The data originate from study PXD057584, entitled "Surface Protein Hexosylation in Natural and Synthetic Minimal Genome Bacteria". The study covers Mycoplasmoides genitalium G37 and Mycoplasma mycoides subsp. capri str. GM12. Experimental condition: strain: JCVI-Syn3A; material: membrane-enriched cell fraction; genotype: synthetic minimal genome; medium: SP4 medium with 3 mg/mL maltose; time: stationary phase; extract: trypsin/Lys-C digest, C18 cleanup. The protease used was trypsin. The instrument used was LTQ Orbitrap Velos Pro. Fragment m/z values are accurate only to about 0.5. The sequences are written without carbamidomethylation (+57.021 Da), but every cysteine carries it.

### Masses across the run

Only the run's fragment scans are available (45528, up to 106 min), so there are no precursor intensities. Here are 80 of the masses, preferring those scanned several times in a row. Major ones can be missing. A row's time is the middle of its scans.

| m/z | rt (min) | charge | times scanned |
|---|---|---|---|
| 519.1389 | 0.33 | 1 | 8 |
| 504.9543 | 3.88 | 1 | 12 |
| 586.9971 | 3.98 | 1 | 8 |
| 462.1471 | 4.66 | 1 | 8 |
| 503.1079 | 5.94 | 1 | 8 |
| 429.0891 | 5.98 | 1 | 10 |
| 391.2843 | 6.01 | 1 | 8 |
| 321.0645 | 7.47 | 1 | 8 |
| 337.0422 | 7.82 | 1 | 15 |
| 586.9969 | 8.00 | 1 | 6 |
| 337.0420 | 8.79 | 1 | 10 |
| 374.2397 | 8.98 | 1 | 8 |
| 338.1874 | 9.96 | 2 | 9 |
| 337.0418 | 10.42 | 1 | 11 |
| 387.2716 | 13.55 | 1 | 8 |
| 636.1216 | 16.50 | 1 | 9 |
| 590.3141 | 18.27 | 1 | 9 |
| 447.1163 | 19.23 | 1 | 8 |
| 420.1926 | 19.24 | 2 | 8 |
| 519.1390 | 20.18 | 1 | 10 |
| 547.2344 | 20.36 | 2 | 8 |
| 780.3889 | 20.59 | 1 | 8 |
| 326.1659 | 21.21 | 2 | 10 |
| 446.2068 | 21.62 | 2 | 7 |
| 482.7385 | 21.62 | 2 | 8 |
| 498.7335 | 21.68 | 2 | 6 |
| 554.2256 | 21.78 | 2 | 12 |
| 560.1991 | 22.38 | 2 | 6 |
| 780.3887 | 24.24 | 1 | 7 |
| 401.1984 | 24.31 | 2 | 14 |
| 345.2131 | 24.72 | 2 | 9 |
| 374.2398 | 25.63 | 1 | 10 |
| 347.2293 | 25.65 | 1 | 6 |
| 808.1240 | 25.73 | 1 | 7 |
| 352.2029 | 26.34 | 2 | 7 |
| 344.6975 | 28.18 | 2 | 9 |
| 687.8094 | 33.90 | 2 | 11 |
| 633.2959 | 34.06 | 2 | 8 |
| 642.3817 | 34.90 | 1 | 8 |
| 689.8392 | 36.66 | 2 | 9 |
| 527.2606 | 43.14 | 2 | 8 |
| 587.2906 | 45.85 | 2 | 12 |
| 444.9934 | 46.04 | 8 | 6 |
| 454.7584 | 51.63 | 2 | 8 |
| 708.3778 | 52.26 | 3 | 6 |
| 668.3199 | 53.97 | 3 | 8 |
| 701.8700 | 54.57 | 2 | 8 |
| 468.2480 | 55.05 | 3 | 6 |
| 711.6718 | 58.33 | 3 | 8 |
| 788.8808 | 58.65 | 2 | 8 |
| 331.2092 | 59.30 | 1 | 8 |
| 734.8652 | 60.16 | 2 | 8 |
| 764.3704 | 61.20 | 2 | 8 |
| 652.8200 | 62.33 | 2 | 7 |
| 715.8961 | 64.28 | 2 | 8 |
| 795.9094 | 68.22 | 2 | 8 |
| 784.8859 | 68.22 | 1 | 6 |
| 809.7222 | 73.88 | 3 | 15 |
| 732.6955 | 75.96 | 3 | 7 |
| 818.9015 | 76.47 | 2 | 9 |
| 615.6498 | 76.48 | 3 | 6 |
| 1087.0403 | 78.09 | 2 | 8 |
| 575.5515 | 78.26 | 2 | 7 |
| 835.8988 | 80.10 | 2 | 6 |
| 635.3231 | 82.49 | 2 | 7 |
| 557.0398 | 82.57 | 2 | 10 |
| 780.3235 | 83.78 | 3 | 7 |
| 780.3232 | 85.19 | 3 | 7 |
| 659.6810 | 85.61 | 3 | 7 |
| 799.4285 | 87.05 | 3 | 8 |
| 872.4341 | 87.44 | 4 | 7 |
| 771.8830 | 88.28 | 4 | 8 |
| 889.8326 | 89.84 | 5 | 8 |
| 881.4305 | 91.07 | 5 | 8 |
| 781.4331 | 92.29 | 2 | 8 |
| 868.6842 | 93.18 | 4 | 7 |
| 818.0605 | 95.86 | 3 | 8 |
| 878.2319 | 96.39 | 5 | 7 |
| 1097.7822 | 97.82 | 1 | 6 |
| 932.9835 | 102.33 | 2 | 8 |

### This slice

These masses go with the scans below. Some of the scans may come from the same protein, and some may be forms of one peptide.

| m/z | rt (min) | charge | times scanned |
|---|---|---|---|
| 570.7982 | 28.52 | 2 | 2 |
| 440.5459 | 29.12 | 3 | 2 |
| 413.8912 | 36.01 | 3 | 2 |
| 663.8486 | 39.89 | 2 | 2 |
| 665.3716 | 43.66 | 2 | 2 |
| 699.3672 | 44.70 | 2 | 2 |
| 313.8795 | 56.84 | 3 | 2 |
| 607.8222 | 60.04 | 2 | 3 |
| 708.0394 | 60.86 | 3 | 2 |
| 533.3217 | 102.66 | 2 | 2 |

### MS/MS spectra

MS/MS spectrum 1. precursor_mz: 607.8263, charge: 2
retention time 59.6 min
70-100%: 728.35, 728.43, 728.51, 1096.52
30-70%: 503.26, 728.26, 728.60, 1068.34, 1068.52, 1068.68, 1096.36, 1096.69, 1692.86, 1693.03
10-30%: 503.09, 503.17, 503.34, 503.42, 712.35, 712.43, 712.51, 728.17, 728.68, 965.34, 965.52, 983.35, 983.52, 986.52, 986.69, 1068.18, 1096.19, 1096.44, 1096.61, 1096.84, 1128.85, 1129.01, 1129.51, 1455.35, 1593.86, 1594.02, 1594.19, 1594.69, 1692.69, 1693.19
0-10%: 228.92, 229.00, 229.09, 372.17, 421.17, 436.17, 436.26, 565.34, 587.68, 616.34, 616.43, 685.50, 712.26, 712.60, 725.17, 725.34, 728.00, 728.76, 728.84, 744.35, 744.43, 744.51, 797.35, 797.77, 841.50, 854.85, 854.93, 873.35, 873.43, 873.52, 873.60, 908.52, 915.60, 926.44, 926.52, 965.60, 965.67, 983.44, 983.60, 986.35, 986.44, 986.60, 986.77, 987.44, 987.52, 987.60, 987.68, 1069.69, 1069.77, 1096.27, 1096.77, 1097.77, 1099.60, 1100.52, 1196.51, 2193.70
Candidates:
1) VELEQIPVCK: 70%
From: Deacetylase sirtuin-type domain-containing protein (TS59_0578, A0AAE2EHY2, Mycoplasma mycoides), if the peptide is right
Peak annotations:
229.00: b2
503.26: y4
616.34: y5
712.43: b6
744.43: y6
873.52: y7
908.52: b8
986.69: y8
1068.52: b9

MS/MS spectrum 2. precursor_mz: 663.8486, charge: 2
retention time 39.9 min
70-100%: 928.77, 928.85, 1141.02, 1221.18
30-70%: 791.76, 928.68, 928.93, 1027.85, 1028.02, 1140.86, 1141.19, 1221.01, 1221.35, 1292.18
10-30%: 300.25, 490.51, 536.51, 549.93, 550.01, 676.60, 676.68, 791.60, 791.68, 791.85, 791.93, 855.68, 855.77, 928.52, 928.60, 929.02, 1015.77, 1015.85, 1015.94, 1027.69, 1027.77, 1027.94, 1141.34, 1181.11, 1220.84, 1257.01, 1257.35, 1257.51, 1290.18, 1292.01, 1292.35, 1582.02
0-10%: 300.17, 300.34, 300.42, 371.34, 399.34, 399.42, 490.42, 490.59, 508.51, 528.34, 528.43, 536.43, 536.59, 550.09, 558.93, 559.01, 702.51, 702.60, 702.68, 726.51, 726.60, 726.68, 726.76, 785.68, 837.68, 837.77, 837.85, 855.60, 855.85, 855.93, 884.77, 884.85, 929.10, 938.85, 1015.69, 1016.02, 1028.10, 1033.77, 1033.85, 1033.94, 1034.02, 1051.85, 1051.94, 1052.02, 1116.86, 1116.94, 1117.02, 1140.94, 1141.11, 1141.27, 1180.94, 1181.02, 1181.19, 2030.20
Candidates:
1) SVIVHDGETIEK: 75%
From: Small ribosomal subunit protein bS21 (rpsU, A0AAE2JSU8, Mycoplasma mycoides), if the peptide is right
Peak annotations:
300.34: b3
399.42: b4
490.51: y4
536.51: b5
676.60: y6
791.76: y7
837.77: b8
928.85: y8
938.85: b9
1027.85: y9
1033.94: b10-H2O
1051.94: b10
1141.02: y10
1181.02: b11

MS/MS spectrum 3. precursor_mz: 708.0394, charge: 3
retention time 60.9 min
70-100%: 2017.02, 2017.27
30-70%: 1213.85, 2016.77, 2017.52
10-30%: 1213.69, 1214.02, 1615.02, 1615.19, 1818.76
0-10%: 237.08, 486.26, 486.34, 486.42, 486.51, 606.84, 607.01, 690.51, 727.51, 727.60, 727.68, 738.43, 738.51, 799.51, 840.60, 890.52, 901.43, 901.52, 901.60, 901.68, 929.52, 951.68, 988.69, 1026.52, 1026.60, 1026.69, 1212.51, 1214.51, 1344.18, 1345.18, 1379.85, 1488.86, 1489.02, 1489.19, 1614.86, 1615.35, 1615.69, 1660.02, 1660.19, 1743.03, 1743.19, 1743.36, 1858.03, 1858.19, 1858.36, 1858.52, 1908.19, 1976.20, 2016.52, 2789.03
Candidates:
1) TYDKPEYEQQIIKPIEK: 90%
From: DNA polymerase III PolC-type (polC, A0AAE2JTT5, Mycoplasma mycoides)
Peak annotations:
486.34: y4
727.60: y6
1026.60: b8
1615.02: y13
1743.19: y14
1858.36: y15
1976.20: b16

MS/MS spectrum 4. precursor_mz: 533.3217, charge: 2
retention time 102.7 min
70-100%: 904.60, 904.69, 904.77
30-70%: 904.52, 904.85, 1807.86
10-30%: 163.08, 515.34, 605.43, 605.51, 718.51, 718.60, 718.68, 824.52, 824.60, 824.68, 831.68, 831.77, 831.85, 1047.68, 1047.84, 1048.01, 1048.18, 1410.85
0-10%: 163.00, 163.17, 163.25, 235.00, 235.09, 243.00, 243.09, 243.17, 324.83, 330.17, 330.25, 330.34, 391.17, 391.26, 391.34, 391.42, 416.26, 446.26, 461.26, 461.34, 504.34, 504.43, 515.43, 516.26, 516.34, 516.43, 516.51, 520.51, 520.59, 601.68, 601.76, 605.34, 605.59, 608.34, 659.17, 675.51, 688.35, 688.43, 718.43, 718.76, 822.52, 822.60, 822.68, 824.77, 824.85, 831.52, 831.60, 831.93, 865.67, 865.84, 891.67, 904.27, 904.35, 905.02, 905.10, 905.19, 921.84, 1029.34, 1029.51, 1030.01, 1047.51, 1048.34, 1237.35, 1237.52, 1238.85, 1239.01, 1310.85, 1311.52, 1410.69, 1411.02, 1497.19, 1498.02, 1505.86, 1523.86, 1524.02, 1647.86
Candidates:
1) FSIITLFPK: 90%
From: tRNA (guanine-N(1)-)-methyltransferase (trmD, Q6MTI1, Mycoplasma mycoides)
Peak annotations:
235.09: b2
330.25: b3-H2O
391.26: y3
461.34: b4
504.43: y4
605.51: y5
675.51: b6
718.60: y6
822.60: b7
831.68: y7
891.67: a8

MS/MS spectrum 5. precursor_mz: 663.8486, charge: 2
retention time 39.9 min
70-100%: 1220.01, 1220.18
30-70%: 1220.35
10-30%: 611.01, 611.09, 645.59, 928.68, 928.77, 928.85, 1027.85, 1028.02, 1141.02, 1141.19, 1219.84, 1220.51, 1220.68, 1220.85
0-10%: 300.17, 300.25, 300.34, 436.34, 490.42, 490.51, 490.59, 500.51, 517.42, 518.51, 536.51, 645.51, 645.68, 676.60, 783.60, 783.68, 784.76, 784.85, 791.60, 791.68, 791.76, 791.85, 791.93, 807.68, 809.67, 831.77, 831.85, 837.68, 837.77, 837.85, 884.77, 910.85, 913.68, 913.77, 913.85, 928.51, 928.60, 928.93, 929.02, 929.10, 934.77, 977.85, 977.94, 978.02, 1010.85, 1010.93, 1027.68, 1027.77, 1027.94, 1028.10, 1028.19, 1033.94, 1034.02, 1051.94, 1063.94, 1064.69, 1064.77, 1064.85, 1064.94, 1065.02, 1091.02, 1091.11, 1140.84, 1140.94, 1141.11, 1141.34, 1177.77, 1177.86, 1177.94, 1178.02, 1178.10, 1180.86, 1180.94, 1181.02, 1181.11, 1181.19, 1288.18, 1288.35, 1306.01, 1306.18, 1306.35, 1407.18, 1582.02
Candidates:
1) SVIVHDGETIEK: 70%
From: Small ribosomal subunit protein bS21 (rpsU, A0AAE2JSU8, Mycoplasma mycoides), if the peptide is right
Peak annotations:
676.60: y6
791.68: y7
928.85: y8
1027.85: y9
1141.02: y10

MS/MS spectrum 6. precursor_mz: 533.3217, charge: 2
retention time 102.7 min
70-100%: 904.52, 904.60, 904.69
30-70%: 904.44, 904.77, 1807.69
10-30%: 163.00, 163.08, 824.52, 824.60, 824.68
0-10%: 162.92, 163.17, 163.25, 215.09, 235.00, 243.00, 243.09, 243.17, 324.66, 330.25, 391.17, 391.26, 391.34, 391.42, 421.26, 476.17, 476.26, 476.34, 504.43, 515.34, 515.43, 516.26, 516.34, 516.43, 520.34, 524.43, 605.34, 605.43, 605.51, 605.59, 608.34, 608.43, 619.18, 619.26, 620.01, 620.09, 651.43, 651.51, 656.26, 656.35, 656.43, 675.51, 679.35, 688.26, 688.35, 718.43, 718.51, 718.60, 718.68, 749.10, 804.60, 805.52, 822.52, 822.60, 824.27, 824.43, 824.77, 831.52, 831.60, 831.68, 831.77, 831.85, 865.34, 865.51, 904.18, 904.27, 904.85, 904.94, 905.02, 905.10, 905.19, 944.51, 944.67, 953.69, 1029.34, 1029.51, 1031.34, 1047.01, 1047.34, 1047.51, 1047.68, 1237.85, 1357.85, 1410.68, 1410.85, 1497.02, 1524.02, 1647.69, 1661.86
Same precursor as scan 4 and at about the same time. Recurring here: scan 4's b6, b7, y3, y4, y5, y6 and y7.
Candidates:
1) FSIITLFPK: 90%
From: tRNA (guanine-N(1)-)-methyltransferase (trmD, Q6MTI1, Mycoplasma mycoides)
Peak annotations:
391.26: y3
504.43: y4
524.43: precursor-H2O²⁺
605.43: y5
675.51: b6
718.51: y6
822.60: b7
831.68: y7

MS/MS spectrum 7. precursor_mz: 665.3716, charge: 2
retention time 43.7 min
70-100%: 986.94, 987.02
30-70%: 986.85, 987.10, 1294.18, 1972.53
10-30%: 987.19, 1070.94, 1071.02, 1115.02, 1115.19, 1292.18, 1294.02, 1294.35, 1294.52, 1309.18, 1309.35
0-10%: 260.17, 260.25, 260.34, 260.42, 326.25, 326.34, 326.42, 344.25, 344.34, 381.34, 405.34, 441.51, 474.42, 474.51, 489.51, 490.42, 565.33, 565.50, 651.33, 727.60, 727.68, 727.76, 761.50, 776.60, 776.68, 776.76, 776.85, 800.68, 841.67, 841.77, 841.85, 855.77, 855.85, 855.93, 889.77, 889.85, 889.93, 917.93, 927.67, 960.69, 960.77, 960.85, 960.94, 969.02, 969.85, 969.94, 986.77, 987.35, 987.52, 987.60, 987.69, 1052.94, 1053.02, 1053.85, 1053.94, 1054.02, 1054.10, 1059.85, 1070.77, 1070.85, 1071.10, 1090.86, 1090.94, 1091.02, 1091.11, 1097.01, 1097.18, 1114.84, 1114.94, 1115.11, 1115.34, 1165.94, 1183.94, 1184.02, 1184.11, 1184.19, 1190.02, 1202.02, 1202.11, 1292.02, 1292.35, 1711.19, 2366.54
Candidates:
1) NTKPITSVNDLK: 90%
From: DNA polymerase III PolC-type (polC, A0AAE2JTT5, Mycoplasma mycoides)
Peak annotations:
260.34: y2
326.34: b3-H2O
344.34: b3
489.51: y4
776.68: y7
841.85: b8
889.85: y8
969.94: y9-NH3
986.94: y9
1053.02: b10-H2O
1053.94: b10-NH3
1071.02: b10
1097.01: y10-H2O
1115.02: y10
1165.94: b11-H2O
1184.02: b11

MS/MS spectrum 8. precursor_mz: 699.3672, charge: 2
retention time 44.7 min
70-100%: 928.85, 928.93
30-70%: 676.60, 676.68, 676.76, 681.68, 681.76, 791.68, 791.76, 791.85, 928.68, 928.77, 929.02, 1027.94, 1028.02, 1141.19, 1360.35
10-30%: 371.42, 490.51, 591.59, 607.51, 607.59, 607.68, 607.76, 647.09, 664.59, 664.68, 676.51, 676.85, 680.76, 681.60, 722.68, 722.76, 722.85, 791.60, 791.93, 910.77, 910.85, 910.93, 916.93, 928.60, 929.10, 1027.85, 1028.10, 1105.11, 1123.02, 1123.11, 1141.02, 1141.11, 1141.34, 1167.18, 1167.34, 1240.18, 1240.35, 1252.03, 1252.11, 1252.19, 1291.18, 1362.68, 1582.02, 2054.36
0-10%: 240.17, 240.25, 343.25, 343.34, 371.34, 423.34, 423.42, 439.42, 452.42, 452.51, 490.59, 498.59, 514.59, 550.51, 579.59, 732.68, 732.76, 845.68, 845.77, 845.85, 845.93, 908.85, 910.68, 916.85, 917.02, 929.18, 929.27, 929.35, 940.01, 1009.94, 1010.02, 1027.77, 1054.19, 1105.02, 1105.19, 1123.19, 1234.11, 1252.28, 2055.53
Candidates:
1) ASVIVHDGETIEK: 90%
From: Small ribosomal subunit protein bS21 (rpsU, A0AAE2JSU8, Mycoplasma mycoides)
Peak annotations:
371.42: b4
452.51: b5-H2O
490.51: y4
514.59: y9²⁺
579.59: a6
607.68: b6
676.68: y6
722.76: b7
791.76: y7
908.85: b9
910.77: y8-H2O
928.85: y8
1027.94: y9
1105.02: b11-H2O
1123.02: b11
1141.02: y10
1234.11: b12-H2O
1252.11: b12

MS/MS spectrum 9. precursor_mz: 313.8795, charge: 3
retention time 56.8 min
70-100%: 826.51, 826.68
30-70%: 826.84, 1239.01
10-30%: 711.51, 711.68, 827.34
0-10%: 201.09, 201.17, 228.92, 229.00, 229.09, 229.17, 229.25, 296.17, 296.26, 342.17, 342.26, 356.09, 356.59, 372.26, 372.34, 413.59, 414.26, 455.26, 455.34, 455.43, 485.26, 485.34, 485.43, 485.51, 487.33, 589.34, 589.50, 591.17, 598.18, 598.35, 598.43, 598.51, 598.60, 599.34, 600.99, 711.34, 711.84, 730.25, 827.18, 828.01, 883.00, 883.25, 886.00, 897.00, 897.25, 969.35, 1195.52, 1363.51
Candidates:
1) IDILIKPK: 99%
From: DNA polymerase III PolC-type (polC, A0AAE2JTT5, Mycoplasma mycoides)
Peak annotations:
201.09: a2
229.09: b2
414.26: y7²⁺
455.26: b4
485.34: y4
598.51: y5
711.51: y6
826.68: y7

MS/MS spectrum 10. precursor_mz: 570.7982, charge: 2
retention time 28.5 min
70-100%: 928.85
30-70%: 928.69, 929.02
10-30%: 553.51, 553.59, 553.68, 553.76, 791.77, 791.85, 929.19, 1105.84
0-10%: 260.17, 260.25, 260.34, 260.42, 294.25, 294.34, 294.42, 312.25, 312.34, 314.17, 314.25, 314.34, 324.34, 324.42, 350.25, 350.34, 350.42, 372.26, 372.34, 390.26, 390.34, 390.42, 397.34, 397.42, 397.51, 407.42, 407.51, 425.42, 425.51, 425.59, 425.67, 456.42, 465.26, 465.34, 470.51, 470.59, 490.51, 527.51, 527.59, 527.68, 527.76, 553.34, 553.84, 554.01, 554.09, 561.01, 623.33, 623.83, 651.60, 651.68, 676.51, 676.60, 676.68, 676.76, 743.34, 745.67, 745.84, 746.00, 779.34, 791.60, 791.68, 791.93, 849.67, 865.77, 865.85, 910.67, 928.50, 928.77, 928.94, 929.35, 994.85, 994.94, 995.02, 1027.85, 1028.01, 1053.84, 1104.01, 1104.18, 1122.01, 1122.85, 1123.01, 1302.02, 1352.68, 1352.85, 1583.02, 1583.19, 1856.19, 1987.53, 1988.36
Relative to scan 8, this peptide measures about 257.14 Da lighter. The peaks in common include scan 8's y6, y7, y8 and y9. Shifted by that mass: that scan's b6 to 350.34 (b3 here), b9 to 651.60 (b6 here), b11 to 865.77 (b8 here), b12 to 994.94 (b9 here).
Candidates:
1) IVHDGETIEK: 70%
From: Small ribosomal subunit protein bS21 (rpsU, A0AAE2JSU8, Mycoplasma mycoides), if the peptide is right
Peak annotations:
350.34: b3
651.60: b6
676.68: y6
791.77: y7
865.77: b8
928.85: y8
994.94: b9
1027.85: y9

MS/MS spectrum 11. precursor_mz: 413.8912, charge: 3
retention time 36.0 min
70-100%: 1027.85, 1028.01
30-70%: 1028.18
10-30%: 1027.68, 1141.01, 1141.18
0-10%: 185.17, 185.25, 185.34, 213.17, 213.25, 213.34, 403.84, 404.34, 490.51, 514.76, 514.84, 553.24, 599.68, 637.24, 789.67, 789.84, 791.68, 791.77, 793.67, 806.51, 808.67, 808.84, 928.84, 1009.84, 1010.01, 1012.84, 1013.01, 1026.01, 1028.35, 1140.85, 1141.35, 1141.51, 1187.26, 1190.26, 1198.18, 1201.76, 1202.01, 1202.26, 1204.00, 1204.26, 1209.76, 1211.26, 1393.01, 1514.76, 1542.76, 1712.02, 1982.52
Candidates:
1) VIVHDGETIEK: 30%
From: Small ribosomal subunit protein bS21 (rpsU, A0AAE2JSU8, Mycoplasma mycoides), if the peptide is right
Peak annotations:
185.25: a2
213.25: b2
490.51: y4
791.68: y7
928.84: y8
1027.85: y9
1141.01: y10

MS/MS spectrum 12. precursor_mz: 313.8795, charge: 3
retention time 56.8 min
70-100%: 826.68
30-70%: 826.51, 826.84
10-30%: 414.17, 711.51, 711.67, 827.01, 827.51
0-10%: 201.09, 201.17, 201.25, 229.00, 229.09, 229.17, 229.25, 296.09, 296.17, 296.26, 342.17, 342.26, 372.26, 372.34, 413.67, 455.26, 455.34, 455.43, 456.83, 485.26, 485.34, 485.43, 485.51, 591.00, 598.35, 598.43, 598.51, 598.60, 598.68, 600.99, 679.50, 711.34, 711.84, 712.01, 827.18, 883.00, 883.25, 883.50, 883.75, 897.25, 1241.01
Same precursor as scan 9 and at about the same time. Shared peaks include that scan's b2, b4, y4, y5, y6, y7 and y7²⁺.
Candidates:
1) IDILIKPK: 99%
From: DNA polymerase III PolC-type (polC, A0AAE2JTT5, Mycoplasma mycoides)
Peak annotations:
201.09: a2
229.09: b2
414.17: y7²⁺
455.34: b4
485.43: y4
598.51: y5
711.67: y6
826.68: y7

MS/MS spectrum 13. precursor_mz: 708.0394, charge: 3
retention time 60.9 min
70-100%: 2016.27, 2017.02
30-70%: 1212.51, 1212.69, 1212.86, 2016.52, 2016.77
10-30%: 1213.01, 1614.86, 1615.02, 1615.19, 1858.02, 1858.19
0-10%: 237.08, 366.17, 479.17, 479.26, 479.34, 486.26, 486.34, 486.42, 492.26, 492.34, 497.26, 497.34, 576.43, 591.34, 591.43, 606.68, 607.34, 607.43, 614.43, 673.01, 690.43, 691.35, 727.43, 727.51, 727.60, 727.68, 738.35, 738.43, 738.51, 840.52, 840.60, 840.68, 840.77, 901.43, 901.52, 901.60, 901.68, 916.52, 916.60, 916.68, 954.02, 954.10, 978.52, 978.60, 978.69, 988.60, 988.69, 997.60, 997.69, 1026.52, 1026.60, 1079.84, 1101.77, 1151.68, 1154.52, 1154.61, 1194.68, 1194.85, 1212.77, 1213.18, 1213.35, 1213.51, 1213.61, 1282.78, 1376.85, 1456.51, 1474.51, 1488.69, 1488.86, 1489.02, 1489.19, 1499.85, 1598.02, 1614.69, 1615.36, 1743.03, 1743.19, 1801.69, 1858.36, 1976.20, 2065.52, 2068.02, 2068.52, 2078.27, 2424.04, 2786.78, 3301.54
The same precursor as scan 3 and at about the same time. Shared peaks include scan 3's b8, b16, y4, y6, y13, y14 and y15.
Candidates:
1) TYDKPEYEQQIIKPIEK: 90%
From: DNA polymerase III PolC-type (polC, A0AAE2JTT5, Mycoplasma mycoides)
Peak annotations:
486.34: y4
727.60: y6
840.60: y7
988.69: b16²⁺
1026.60: b8
1154.61: b9
1282.78: b10
1615.02: y13
1743.19: y14
1858.19: y15
1976.20: b16

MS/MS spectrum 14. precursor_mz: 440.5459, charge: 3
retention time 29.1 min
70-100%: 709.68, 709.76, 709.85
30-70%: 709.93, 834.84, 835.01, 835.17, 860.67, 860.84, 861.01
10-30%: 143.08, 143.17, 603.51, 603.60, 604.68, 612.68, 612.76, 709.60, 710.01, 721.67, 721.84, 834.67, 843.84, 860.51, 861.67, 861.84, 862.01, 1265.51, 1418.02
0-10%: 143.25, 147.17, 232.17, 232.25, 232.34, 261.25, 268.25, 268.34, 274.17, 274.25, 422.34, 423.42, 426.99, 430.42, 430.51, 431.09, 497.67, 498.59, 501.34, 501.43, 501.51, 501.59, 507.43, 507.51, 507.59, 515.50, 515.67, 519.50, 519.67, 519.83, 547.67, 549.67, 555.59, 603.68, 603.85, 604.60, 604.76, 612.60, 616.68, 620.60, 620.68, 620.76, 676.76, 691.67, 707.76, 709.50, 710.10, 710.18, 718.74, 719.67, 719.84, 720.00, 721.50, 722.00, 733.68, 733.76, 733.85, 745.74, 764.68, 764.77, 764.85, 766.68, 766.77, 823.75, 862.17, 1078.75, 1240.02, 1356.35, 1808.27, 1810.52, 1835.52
Candidates: no reliable match

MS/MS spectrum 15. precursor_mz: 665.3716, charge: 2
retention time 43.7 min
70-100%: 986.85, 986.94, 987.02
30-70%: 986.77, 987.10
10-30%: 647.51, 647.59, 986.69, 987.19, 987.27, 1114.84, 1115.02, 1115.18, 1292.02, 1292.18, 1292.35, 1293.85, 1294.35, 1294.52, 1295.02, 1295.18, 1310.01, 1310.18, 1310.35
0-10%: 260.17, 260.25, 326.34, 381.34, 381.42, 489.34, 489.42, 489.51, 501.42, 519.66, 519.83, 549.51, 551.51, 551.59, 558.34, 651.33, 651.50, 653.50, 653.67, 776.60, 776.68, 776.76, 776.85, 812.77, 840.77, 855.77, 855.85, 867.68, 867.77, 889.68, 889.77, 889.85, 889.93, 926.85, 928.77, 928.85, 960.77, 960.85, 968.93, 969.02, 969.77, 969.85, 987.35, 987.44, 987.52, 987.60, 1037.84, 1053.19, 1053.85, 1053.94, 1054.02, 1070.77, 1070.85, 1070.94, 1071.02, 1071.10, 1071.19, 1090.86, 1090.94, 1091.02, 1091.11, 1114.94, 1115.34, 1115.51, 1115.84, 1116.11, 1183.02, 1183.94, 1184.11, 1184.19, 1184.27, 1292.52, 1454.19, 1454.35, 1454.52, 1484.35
Same precursor as scan 7 and at about the same time. Shared peaks include that scan's b10, b11, y4, y7, y8, y9 and y10.
Candidates:
1) NTKPITSVNDLK: 90%
From: DNA polymerase III PolC-type (polC, A0AAE2JTT5, Mycoplasma mycoides)
Peak annotations:
489.42: y4
776.76: y7
889.85: y8
968.93: y9-H2O
986.94: y9
1053.85: b10-NH3
1070.94: b10
1115.02: y10
1183.94: b11

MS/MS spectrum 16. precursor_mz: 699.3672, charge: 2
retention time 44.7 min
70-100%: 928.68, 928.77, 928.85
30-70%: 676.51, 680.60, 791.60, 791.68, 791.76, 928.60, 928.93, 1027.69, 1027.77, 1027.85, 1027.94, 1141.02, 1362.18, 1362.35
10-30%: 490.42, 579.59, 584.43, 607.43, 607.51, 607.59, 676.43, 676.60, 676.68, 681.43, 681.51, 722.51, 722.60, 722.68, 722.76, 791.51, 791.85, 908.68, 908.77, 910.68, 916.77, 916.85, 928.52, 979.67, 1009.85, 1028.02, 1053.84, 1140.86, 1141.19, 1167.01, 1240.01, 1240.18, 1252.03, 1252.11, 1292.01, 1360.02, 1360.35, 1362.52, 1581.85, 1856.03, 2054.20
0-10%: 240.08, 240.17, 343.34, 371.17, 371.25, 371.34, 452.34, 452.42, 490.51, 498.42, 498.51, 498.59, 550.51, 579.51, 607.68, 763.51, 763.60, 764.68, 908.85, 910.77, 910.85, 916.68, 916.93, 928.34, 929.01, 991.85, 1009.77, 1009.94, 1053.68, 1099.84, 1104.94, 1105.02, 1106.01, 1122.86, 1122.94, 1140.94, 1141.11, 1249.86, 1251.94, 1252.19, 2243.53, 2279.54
Same precursor as scan 8 and at about the same time. Shared peaks include that scan's b11, b12, y4, y6, y7, y8, y9 and y10.
Candidates:
1) ASVIVHDGETIEK: 90%
From: Small ribosomal subunit protein bS21 (rpsU, A0AAE2JSU8, Mycoplasma mycoides)
Peak annotations:
343.34: a4
452.42: b5-H2O
490.42: y4
579.59: a6
607.51: b6
676.51: y6
722.60: b7
791.68: y7
908.77: b9
910.68: y8-H2O
928.68: y8
991.85: b10-H2O
1009.85: b10
1027.85: y9
1105.02: b11-H2O
1122.94: b11
1141.02: y10
1240.01: y11
1252.03: b12

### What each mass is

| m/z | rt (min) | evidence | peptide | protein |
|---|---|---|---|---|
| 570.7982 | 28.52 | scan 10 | IVHDGETIEK (uncertain) | rpsU, if the peptide is right |
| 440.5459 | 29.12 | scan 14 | no label | - |
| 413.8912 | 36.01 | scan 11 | VIVHDGETIEK (only a guess) | rpsU, if the peptide is right |
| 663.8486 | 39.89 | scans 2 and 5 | SVIVHDGETIEK (uncertain) | rpsU, if the peptide is right |
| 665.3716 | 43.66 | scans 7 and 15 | NTKPITSVNDLK | polC |
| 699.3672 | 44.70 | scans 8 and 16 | ASVIVHDGETIEK | rpsU |
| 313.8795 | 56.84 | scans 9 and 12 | IDILIKPK | polC |
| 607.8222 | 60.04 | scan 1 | VELEQIPVCK (uncertain) | Deacetylase sirtuin-type domain-containing protein (A0AAE2EHY2), if the peptide is right |
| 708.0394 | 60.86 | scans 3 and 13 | TYDKPEYEQQIIKPIEK | polC |
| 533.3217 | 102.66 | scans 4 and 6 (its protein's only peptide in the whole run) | FSIITLFPK | trmD (rests on one peptide) |

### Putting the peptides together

- Scans 3, 7, 9, 12, 13 and 15: 3 peptides of DNA polymerase III PolC-type (polC, A0AAE2JTT5, Mycoplasma mycoides). These scans cover residues 178-194, 470-477 and 1439-1450 of its 1482 residues.